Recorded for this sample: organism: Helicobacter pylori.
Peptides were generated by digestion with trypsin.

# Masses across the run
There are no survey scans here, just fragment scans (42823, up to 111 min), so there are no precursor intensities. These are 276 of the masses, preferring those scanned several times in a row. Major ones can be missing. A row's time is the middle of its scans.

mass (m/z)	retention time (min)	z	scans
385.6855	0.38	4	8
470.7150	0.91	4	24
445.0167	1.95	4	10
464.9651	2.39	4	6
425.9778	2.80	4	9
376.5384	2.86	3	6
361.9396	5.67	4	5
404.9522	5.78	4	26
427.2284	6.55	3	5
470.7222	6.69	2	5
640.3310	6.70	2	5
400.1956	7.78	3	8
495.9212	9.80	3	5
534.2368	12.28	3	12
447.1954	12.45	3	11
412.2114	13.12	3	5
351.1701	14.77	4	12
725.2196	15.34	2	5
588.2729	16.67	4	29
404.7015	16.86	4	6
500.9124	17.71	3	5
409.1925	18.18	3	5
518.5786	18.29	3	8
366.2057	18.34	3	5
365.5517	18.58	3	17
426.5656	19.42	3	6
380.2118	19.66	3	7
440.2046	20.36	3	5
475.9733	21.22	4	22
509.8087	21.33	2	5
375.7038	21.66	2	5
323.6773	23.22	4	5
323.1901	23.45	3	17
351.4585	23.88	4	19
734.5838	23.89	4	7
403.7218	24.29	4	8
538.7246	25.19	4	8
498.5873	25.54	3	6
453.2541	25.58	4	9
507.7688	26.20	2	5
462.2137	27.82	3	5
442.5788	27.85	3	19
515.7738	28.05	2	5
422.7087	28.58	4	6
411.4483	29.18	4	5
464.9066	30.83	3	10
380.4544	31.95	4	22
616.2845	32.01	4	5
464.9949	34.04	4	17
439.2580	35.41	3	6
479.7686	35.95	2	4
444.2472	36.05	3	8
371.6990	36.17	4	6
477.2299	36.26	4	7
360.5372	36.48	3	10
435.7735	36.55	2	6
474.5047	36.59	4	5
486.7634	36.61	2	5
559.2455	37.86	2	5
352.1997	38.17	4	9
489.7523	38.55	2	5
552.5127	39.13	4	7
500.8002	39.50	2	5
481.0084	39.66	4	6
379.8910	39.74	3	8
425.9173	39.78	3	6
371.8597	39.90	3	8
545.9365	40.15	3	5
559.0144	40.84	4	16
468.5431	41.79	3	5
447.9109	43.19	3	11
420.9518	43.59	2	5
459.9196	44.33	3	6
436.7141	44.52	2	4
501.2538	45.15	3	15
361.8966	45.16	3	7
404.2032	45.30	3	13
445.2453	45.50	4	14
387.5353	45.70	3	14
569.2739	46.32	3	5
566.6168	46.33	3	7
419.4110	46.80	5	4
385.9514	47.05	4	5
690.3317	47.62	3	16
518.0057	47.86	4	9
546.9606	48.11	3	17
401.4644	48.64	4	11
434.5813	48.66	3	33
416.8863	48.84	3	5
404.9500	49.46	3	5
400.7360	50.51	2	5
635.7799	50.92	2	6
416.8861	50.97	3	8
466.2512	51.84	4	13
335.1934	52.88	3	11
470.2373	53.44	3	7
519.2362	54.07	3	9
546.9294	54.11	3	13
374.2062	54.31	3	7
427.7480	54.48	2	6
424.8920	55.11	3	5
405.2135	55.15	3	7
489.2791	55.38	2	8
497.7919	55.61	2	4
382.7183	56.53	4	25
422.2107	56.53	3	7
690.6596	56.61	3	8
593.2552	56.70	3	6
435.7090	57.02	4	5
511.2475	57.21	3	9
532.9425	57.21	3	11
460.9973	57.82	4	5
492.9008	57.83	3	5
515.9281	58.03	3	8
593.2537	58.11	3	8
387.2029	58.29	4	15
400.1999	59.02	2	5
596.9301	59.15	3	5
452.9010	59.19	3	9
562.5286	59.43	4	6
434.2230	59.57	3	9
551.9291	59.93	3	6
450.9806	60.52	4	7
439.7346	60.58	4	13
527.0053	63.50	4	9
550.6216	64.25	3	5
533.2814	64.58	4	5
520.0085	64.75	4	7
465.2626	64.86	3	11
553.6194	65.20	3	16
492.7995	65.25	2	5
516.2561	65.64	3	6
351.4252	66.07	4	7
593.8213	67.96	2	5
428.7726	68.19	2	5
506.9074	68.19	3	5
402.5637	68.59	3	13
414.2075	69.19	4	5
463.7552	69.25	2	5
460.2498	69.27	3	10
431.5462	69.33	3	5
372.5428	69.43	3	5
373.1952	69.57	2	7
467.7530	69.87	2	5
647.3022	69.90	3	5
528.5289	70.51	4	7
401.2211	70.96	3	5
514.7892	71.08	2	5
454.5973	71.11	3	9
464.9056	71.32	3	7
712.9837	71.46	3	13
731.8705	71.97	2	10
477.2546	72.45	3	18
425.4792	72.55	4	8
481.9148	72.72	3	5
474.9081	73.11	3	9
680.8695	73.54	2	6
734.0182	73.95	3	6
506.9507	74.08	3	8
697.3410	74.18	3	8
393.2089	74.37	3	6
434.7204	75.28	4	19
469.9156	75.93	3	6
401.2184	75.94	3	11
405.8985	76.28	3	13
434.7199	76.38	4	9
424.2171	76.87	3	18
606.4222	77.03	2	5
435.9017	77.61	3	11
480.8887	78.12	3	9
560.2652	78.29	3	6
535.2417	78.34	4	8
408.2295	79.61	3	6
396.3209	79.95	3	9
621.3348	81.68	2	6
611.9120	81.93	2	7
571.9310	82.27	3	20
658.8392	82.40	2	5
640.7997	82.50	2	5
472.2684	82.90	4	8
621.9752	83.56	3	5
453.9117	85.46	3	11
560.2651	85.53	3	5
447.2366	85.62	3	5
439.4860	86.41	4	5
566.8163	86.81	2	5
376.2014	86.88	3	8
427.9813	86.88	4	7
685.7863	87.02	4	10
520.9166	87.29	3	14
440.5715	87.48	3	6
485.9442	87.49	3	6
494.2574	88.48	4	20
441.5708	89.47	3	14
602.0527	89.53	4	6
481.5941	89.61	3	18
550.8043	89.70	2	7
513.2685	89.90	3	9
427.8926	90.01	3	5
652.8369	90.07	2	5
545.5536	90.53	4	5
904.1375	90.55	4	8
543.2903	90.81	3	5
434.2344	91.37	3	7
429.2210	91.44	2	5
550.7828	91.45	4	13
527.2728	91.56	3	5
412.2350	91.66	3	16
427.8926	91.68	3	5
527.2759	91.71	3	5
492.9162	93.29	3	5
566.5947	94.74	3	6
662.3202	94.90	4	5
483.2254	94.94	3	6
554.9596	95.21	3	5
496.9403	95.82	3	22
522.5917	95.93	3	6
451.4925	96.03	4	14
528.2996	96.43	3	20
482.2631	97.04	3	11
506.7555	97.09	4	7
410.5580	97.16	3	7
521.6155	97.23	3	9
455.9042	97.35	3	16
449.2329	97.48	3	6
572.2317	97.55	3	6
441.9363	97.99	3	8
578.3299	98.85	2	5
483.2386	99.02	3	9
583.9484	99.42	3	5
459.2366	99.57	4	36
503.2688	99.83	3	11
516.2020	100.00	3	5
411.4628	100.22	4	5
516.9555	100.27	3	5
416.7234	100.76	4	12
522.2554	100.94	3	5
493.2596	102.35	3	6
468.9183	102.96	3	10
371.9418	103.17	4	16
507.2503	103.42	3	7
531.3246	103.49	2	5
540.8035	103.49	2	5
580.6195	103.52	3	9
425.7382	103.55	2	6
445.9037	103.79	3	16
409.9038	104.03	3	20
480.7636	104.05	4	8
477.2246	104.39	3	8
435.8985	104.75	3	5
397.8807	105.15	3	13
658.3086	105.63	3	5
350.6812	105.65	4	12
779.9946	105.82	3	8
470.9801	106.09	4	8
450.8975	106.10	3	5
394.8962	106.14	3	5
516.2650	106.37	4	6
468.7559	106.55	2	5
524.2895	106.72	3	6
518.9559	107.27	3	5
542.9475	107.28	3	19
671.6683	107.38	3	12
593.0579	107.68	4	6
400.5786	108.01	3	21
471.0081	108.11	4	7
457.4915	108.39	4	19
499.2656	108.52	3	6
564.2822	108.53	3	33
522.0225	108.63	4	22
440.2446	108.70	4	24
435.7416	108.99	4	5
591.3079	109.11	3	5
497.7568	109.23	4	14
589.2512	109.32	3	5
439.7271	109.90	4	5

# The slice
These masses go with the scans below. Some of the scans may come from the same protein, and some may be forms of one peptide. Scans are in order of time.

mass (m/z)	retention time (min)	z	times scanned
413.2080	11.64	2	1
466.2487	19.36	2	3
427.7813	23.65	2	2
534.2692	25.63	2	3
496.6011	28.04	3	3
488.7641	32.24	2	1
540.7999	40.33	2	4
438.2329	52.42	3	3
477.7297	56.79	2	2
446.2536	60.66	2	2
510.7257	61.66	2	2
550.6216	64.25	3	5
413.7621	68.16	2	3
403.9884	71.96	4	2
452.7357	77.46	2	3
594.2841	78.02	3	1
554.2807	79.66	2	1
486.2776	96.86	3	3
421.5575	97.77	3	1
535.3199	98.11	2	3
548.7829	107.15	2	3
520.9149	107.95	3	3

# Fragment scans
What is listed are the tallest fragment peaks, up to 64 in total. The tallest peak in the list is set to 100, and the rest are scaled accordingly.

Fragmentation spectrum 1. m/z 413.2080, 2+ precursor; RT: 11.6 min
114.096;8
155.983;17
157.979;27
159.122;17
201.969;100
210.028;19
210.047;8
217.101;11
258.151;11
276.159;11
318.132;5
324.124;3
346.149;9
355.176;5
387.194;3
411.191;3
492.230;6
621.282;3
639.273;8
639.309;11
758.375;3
Annotated peaks:
276.159	y_2
387.194	y_3-H2O
492.230	y_4
621.282	y_5-H2O
639.309	y_5
Interpretation: SVFSEEK, 80%
From: Fructose-1,6-bisphosphatase class 1 (fbp, A0A0L0Q431), if the peptide is right

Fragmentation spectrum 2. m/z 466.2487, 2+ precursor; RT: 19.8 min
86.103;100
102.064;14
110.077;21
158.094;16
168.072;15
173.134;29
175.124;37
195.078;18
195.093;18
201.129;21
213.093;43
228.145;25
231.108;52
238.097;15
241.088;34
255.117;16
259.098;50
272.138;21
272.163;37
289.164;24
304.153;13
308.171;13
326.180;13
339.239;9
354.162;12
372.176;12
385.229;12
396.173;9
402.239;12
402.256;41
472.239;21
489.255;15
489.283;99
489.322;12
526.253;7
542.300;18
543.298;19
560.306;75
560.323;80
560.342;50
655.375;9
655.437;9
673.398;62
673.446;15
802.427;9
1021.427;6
Annotated peaks:
158.094	y_1-NH3
272.138	y_2-NH3
272.163	int(IAS)
289.164	y_2
354.162	b_3-H2O
372.176	b_3
402.239	y_3
489.283	y_4
542.300	y_5-H2O
543.298	y_5-NH3
560.323	y_5
673.398	y_6
802.427	y_7
Interpretation: EEIASINR, 99%
From: Bifunctional DNA-directed RNA polymerase subunit beta-beta' (rpoBC, O25806)

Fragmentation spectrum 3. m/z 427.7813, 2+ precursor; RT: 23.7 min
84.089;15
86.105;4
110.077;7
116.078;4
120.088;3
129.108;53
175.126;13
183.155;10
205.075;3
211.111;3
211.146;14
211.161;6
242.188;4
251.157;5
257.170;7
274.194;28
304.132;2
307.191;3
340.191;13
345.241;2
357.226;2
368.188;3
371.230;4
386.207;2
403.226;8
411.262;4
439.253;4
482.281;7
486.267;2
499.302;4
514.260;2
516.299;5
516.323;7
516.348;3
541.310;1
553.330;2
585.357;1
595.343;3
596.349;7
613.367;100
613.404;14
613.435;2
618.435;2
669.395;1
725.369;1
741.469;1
Annotated peaks:
242.188	b_2
274.194	y_2
307.191	y_5++
340.191	int(PLE)
371.230	y_6++
386.207	y_3-NH3
403.226	y_3
516.323	y_4
596.349	y_5-NH3
613.367	y_5
741.469	y_6
Interpretation: LKPLEVR, 90%
From: Membrane protein insertase YidC (yidC, O25989)

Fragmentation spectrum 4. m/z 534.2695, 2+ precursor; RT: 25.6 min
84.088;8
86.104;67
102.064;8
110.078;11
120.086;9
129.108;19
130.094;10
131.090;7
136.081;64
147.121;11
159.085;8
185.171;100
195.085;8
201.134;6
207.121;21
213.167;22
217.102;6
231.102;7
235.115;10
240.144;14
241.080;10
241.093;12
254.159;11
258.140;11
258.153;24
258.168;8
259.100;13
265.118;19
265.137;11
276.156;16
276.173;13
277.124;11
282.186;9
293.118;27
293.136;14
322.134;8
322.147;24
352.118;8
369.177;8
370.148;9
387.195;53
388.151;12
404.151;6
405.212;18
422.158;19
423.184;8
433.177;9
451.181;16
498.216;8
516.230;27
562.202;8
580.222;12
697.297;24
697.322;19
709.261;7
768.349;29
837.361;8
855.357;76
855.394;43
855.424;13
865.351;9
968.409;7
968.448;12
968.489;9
Annotated peaks:
258.140	y_2-H2O
276.156	y_2
282.186	b_3-H2O
516.230	y_4-H2O
697.297	y_5
768.349	y_6
837.361	y_7-H2O
855.357	y_7
968.448	y_8
Interpretation: VLSAYEEEK, 99%
From: Bifunctional DNA-directed RNA polymerase subunit beta-beta' (rpoBC, O25806)

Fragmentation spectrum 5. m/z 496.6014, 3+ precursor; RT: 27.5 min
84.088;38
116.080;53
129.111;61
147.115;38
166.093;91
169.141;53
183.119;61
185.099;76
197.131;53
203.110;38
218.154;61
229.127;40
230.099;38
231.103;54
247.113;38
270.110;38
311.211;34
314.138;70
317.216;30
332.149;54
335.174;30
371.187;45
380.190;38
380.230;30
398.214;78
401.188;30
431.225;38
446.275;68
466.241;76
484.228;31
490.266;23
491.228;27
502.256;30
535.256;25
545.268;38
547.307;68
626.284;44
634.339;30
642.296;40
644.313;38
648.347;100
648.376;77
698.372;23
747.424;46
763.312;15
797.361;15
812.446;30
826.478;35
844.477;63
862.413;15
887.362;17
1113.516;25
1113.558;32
Annotated peaks:
147.115	y_1
247.113	b_2
270.110	int(PGD)
314.138	b_6-NH3++
317.216	y_3
371.187	b_7++
547.307	y_5
626.284	b_6-H2O
644.313	b_6
648.347	y_6
747.424	y_7
826.478	y_8-H2O
844.477	y_8
1113.558	y_11
Interpretation: VM(+15.99)KPGDPVTTEVAK, 99%
From: Bifunctional DNA-directed RNA polymerase subunit beta-beta' (rpoBC, O25806)

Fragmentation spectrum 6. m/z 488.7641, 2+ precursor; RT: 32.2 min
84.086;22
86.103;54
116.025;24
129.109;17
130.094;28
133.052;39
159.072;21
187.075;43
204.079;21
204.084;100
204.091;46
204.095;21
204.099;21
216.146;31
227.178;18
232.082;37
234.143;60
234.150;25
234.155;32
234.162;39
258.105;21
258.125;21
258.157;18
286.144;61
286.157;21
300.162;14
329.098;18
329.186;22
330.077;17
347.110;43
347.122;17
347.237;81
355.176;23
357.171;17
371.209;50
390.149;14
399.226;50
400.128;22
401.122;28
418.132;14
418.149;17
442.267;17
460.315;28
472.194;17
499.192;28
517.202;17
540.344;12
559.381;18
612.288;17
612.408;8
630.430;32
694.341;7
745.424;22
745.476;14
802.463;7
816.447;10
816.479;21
Annotated peaks:
204.079	a_2
234.143	y_2
400.128	b_4-H2O
418.132	b_4
460.315	y_4
499.192	b_5-H2O
517.202	b_5
559.381	y_5
612.288	b_6-H2O
612.408	y_6-H2O
630.430	y_6
816.479	y_8
Interpretation: C(+57.02)ADAVIISK, 98%
From: Hydrogenase/urease maturation factor HypB (hypB, O25560)

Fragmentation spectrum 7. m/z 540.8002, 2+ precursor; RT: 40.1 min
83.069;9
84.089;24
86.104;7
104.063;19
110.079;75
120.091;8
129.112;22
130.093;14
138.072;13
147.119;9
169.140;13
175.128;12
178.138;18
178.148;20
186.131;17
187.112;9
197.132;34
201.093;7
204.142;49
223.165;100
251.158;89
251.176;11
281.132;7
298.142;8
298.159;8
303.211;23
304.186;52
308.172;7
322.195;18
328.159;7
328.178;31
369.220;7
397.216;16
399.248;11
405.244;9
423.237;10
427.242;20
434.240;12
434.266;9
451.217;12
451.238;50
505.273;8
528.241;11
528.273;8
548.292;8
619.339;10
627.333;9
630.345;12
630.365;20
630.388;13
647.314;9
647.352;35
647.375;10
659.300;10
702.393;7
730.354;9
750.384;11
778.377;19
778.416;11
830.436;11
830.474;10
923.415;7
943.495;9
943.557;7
Annotated peaks:
423.237	a_4
434.240	y_4
451.238	b_4
548.292	b_5
630.365	y_6
647.352	b_6
778.377	b_7
830.436	y_8
Interpretation: HLAEPVMVGK, 90%
From: Bifunctional DNA-directed RNA polymerase subunit beta-beta' (rpoBC, O25806)

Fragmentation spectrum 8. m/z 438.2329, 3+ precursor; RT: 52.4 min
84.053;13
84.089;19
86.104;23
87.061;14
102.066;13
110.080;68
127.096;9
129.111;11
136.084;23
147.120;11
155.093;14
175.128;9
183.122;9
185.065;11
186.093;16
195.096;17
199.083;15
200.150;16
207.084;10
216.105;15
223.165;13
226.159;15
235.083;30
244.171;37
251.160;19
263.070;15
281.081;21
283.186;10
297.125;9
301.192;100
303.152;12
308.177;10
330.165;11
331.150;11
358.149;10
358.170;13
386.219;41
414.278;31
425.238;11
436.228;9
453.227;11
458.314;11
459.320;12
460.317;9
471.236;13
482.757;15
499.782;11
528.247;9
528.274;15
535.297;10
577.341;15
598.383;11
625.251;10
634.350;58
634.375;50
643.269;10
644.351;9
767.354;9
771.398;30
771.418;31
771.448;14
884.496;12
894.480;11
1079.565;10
Annotated peaks:
226.159	y_2-H2O
244.171	y_2
297.125	b_3-H2O
301.192	y_3
308.177	int(LHG)
331.150	b_6-H2O++
386.219	y_7++
414.278	y_4
471.236	int(LHGY)
499.782	y_9++
535.297	y_10++
577.341	y_5
634.350	y_6
771.418	y_7
884.496	y_8
Interpretation: NEANLHGYIGPK, 99%
From: Membrane protein insertase YidC (yidC, O25989)

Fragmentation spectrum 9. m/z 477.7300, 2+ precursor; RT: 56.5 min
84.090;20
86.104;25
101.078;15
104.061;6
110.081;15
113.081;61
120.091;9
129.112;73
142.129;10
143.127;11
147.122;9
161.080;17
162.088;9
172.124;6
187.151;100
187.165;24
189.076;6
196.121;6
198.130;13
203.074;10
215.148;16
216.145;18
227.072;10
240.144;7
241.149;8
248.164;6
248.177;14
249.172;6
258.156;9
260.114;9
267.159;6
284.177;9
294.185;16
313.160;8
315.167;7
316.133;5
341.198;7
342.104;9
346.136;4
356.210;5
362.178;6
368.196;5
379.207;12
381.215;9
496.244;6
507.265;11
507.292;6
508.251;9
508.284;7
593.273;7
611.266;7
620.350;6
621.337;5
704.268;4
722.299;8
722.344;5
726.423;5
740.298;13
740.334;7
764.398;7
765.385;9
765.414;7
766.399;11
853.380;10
Annotated peaks:
294.185	y_2
381.215	y_3
496.244	y_4
611.266	y_5
722.299	y_6-H2O
740.298	y_6
853.380	y_7
Interpretation: TLEDDSKF, 90%
From: a variant or close relative of Bifunctional DNA-directed RNA polymerase subunit beta-beta' (rpoBC, O25806)

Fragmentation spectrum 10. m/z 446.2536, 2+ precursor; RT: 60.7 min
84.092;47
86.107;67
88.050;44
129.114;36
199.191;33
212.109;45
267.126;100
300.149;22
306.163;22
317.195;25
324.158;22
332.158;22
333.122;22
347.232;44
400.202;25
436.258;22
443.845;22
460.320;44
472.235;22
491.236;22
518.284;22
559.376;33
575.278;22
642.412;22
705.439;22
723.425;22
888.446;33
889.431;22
Annotated peaks:
333.122	b_3
347.232	y_3
460.320	y_4
559.376	y_5
Interpretation: NAM(+15.99)VLSLK, 90%
From: Flagellar P-ring protein (flgI, A0AAE7PE98)

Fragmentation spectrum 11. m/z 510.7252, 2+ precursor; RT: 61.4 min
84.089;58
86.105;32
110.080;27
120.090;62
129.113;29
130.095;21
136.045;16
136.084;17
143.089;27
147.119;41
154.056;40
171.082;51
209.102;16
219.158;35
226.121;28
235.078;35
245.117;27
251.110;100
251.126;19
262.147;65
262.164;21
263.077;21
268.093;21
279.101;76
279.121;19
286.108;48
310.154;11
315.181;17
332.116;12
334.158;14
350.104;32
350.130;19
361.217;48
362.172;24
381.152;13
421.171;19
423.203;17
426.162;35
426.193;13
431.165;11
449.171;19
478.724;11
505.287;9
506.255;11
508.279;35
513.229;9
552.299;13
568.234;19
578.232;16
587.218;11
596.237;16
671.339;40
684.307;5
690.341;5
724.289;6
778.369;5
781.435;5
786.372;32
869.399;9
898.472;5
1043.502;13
Annotated peaks:
235.078	b_2
245.117	y_2-NH3
350.104	b_3
449.171	b_4-CH4SO
478.724	parent-CH4SO++
508.279	y_4
596.237	b_5-CH4SO
671.339	y_5
786.372	y_6
Interpretation: SM(+15.99)DYFVDK, 90%
From: Bifunctional DNA-directed RNA polymerase subunit beta-beta' (rpoBC, O25806)

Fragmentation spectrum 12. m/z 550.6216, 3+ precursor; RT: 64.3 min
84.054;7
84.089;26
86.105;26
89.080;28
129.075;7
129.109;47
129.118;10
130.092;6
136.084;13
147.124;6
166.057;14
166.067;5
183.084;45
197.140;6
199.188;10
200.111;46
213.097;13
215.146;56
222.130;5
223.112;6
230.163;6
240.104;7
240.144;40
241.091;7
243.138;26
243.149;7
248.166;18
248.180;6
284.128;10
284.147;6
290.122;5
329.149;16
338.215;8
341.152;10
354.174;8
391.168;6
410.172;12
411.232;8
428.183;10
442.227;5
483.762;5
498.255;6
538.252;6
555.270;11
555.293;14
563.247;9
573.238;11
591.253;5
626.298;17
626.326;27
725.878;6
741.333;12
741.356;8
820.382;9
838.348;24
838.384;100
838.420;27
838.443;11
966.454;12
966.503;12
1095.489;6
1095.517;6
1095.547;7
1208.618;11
Annotated peaks:
329.149	b_3
442.227	b_4
498.255	y_4
538.252	y_5-NH3
555.270	y_5
626.326	y_6
725.878	y_13++
741.333	y_7
820.382	y_8-H2O
838.384	y_8
966.503	y_9
1095.517	y_10
1095.547	b_10
1208.618	y_11
Interpretation: AQEILEKPDAGSYTK, 99%
From: Fructose-1,6-bisphosphatase class 1 (fbp, A0A0L0Q431)

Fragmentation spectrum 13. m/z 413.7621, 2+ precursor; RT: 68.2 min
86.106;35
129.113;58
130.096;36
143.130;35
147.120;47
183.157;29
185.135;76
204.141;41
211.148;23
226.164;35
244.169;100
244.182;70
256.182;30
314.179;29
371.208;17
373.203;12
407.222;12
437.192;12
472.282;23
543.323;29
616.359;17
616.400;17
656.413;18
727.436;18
Annotated peaks:
244.169	y_2
472.282	y_4
543.323	y_5
727.436	y_7
Interpretation: VAIALDPK, 98%
From: Flagellar P-ring protein (flgI, A0AAE7PE98)

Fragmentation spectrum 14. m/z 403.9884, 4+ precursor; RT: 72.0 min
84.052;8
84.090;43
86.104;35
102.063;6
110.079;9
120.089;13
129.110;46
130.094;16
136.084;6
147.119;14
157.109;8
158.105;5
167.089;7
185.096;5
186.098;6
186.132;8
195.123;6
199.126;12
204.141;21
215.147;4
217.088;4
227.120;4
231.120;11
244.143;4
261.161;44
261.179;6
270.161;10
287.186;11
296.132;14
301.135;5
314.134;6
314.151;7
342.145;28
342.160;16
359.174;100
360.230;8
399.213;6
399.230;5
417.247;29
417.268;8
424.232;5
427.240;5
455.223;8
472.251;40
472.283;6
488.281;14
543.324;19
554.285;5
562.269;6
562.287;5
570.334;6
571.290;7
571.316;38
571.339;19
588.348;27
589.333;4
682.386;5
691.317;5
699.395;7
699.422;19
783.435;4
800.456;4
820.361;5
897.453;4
Annotated peaks:
185.096	int(PS)
227.120	b_2-NH3
244.143	b_2
261.161	y_3
342.145	b_3-NH3
359.174	b_3
360.230	y_4
417.247	y_5
455.223	b_4-NH3
472.251	b_4
488.281	y_6
554.285	b_5-NH3
571.316	b_5
571.339	y_12++
682.386	b_6-NH3
699.422	b_6
897.453	y_10-NH3
Interpretation: RSDIVKPSELAGVGGK, 99%
From: Bifunctional DNA-directed RNA polymerase subunit beta-beta' (rpoBC, O25806)

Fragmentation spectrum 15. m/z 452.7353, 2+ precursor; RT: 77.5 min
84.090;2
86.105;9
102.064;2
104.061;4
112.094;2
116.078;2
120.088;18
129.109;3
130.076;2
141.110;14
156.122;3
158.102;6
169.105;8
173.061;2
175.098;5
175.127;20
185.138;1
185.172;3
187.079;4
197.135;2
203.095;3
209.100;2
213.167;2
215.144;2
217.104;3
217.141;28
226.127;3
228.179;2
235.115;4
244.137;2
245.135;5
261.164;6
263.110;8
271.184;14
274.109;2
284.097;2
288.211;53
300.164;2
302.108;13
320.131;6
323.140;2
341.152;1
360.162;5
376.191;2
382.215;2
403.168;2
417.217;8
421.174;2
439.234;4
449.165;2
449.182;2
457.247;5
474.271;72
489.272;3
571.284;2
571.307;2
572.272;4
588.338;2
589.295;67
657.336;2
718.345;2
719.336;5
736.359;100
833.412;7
Annotated peaks:
417.217	y_7++
449.165	int(FDGE)
457.247	y_4-NH3
474.271	y_4
571.284	y_5-H2O
572.272	y_5-NH3
589.295	y_5
718.345	y_6-H2O
719.336	y_6-NH3
736.359	y_6
833.412	y_7
Interpretation: APFDGELR, 99%
From: Bifunctional DNA-directed RNA polymerase subunit beta-beta' (rpoBC, O25806)

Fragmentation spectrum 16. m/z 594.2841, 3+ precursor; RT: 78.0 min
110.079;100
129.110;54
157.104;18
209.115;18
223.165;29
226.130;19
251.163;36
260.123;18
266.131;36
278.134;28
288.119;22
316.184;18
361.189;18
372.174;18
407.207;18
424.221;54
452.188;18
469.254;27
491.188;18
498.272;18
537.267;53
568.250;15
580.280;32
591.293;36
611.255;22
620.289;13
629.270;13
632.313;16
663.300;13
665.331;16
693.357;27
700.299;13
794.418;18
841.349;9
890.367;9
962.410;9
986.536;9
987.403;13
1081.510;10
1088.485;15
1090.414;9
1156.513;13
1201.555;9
Annotated peaks:
580.280	b_6
611.255	y_5-H2O
629.270	y_5
693.357	b_7
700.299	y_6
794.418	b_8
987.403	y_9
1081.510	b_11
1088.485	y_10
1201.555	y_11
Interpretation: GVSAHQITTGEAC(+57.02)HLEA, 80%
From: Hydrogenase/urease maturation factor HypB (hypB, O25560), if the peptide is right

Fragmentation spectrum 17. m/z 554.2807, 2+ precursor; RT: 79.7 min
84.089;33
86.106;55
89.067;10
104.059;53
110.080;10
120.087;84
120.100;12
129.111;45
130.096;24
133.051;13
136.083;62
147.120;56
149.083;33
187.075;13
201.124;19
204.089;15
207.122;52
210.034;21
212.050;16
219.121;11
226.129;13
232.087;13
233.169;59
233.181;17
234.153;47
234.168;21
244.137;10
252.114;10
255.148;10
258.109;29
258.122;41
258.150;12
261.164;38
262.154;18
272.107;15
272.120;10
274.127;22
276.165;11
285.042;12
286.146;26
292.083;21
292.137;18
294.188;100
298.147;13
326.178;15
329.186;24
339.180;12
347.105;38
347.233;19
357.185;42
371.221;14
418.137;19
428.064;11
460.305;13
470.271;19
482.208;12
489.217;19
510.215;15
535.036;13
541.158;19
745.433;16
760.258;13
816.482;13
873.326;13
Annotated peaks:
292.083	b_2
347.233	y_3
460.305	y_4
745.433	y_7
816.482	y_8
Interpretation: MC(+57.02)ADAVIISK, 35%
From: Hydrogenase/urease maturation factor HypB (hypB, O25560), if the peptide is right

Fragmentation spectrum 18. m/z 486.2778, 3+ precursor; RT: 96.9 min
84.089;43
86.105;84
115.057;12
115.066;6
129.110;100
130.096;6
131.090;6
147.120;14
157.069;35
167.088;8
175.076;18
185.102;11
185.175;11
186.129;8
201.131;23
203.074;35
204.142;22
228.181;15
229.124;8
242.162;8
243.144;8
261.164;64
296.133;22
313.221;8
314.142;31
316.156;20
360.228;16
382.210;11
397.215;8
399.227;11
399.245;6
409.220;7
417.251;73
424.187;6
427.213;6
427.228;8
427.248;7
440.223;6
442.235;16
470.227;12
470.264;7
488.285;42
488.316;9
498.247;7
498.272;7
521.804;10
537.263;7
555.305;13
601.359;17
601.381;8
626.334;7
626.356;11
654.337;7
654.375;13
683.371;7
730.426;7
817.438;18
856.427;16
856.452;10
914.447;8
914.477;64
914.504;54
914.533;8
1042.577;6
Compared with scan 14, the neutral mass is about 156.11 Da lighter. Recurring here: that scan's y_4, y_5 and y_6.
Annotated peaks:
175.076	a_2
316.156	b_3
360.228	y_4
397.215	b_4-H2O
409.220	y_9++
417.251	y_5
442.235	int(KPSE)
488.285	y_6
521.804	y_11++
601.359	y_7
730.426	y_8
817.438	y_9
856.452	b_8
914.504	y_10
1042.577	y_11
Interpretation: SDIVKPSELAGVGGK, 99%
From: Bifunctional DNA-directed RNA polymerase subunit beta-beta' (rpoBC, O25806)

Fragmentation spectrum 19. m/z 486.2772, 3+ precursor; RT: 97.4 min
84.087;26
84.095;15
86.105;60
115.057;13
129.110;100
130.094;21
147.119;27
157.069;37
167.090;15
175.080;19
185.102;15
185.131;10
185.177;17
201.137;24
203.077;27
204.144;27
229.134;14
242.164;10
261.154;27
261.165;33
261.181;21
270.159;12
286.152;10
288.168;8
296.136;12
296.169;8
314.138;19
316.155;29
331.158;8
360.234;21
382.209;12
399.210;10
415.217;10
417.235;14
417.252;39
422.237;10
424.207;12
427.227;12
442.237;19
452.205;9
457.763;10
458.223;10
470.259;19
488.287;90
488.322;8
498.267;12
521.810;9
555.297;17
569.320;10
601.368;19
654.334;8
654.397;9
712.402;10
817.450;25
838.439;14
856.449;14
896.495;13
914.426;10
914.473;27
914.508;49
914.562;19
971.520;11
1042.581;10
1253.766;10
The same precursor as scan 18. Recurring here: scan 18's b_8, y_5, y_6, y_7, y_9, y_10, y_11 and y_11++.
Annotated peaks:
261.154	y_3
314.138	int(PSE)
316.155	b_3
415.217	b_4
417.252	y_5
457.763	y_10++
488.287	y_6
521.810	y_11++
601.368	y_7
712.402	y_8-H2O
817.450	y_9
838.439	b_8-H2O
856.449	b_8
896.495	y_10-H2O
914.508	y_10
1042.581	y_11
Interpretation: SDIVKPSELAGVGGK, 99%
From: Bifunctional DNA-directed RNA polymerase subunit beta-beta' (rpoBC, O25806)

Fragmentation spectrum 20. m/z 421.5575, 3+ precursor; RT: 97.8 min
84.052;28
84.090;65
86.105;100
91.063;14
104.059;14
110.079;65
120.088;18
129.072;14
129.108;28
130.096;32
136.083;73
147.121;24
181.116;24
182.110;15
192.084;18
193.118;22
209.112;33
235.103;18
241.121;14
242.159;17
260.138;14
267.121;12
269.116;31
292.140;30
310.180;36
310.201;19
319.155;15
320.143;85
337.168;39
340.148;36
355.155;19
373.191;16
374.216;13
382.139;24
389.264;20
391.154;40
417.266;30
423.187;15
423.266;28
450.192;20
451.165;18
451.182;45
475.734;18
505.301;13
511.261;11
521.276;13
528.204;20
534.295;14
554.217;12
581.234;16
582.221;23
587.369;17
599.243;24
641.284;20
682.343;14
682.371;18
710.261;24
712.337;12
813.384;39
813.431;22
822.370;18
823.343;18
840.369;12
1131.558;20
Annotated peaks:
310.180	y_2
423.266	y_3
475.734	y_7++
511.261	y_8++
534.295	y_4-NH3
682.371	y_5
712.337	b_6
813.384	y_6
822.370	b_7-H2O
823.343	b_7-NH3
840.369	b_7
Interpretation: LQAHMMQLYK, 90%
From: Membrane protein insertase YidC (yidC, O25989)

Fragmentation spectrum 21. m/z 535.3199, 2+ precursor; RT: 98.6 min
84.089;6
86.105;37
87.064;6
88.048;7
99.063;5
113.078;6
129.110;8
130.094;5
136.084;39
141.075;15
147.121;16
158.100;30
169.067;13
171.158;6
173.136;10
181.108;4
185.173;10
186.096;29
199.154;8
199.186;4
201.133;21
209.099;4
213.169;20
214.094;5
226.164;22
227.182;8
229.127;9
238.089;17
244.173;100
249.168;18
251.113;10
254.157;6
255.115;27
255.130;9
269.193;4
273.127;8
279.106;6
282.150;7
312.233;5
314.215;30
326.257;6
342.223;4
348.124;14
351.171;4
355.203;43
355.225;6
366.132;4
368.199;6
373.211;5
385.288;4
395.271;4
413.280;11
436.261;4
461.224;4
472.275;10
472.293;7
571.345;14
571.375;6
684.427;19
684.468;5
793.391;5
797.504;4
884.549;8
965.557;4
Annotated peaks:
355.203	y_3-H2O
368.199	b_4-H2O
373.211	y_3
472.275	y_4
571.345	y_5
684.427	y_6
797.504	y_7
884.549	y_8
Interpretation: NASILVVEPK, 90%
From: Bifunctional DNA-directed RNA polymerase subunit beta-beta' (rpoBC, O25806)

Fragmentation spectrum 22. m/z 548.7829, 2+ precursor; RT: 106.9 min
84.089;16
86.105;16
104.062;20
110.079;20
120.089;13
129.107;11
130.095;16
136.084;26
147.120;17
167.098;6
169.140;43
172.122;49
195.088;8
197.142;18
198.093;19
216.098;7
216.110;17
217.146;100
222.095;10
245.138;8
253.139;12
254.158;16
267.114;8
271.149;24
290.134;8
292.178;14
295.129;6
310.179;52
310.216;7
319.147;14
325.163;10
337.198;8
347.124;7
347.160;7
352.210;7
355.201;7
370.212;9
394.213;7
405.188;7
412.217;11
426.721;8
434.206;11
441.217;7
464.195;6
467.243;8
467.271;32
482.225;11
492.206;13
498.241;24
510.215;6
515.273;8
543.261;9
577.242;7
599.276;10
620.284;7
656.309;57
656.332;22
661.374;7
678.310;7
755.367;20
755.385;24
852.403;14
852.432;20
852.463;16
Annotated peaks:
216.098	int(GTG)
310.179	y_2
310.216	int(IPV)
355.201	int(PVGT)
412.217	int(PVGTG)
426.721	y_8++
441.217	y_3
498.241	y_4
543.261	int(PVGTGM)
599.276	y_5
656.309	y_6
656.332	b_7
755.367	y_7
852.432	y_8
Interpretation: MIPVGTGMYK, 99%
From: Bifunctional DNA-directed RNA polymerase subunit beta-beta' (rpoBC, O25806)

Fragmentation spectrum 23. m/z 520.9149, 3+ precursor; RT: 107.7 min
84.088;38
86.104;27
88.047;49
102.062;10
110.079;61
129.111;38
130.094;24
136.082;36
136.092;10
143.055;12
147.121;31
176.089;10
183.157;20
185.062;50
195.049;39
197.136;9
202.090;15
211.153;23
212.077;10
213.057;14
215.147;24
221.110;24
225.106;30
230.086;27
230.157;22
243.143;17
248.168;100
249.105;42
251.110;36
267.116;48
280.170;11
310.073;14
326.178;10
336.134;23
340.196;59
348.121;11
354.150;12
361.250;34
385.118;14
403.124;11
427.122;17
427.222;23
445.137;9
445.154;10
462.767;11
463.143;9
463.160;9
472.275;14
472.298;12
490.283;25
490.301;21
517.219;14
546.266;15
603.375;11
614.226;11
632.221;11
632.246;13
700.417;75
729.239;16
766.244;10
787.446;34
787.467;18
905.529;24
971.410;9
Annotated peaks:
361.250	y_3
462.767	y_8++
472.275	y_4-H2O
490.283	y_4
603.375	y_5
700.417	y_6
787.446	y_7
Interpretation: DNDYEHSPLEITK, 90%
From: Disulfide bond formation protein B (F7218_05750, A0A7K1P163)

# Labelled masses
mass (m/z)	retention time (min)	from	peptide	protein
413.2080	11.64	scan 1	SVFSEEK (uncertain)	fbp, if the peptide is right
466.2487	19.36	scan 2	EEIASINR	rpoBC
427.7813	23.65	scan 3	LKPLEVR	yidC
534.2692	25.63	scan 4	VLSAYEEEK	rpoBC
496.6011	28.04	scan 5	VM(+15.99)KPGDPVTTEVAK	rpoBC
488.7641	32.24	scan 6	C(+57.02)ADAVIISK	hypB
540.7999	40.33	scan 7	HLAEPVMVGK	rpoBC
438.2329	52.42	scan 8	NEANLHGYIGPK	yidC
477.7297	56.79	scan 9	TLEDDSKF	a variant or close relative of rpoBC
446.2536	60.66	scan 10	NAM(+15.99)VLSLK	flgI
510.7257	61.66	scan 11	SM(+15.99)DYFVDK	rpoBC
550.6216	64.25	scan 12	AQEILEKPDAGSYTK	fbp
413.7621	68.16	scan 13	VAIALDPK	flgI
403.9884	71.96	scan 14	RSDIVKPSELAGVGGK	rpoBC
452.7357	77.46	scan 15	APFDGELR	rpoBC
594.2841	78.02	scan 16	GVSAHQITTGEAC(+57.02)HLEA (uncertain)	hypB, if the peptide is right
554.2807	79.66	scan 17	MC(+57.02)ADAVIISK (only a guess)	hypB, if the peptide is right
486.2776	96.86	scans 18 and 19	SDIVKPSELAGVGGK	rpoBC
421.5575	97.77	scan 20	LQAHMMQLYK	yidC
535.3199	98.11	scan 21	NASILVVEPK	rpoBC
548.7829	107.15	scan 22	MIPVGTGMYK	rpoBC
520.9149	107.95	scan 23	DNDYEHSPLEITK	Disulfide bond formation protein B (A0A7K1P163)

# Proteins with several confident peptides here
- Scans 2, 4, 5, 7, 9, 11, 14, 15, 18, 19, 21 and 22: 11 peptides of Bifunctional DNA-directed RNA polymerase subunit beta-beta' (rpoBC, O25806) or of its close relatives.
- Scans 3, 8 and 20: 3 peptides of Membrane protein insertase YidC (yidC, O25989). These scans cover residues 137-143, 299-310 and 402-411 of its 547 residues.
- Scans 10 and 13: 2 peptides of Flagellar P-ring protein (flgI, A0AAE7PE98). These scans cover residues 170-177 and 199-206 of its 342 residues.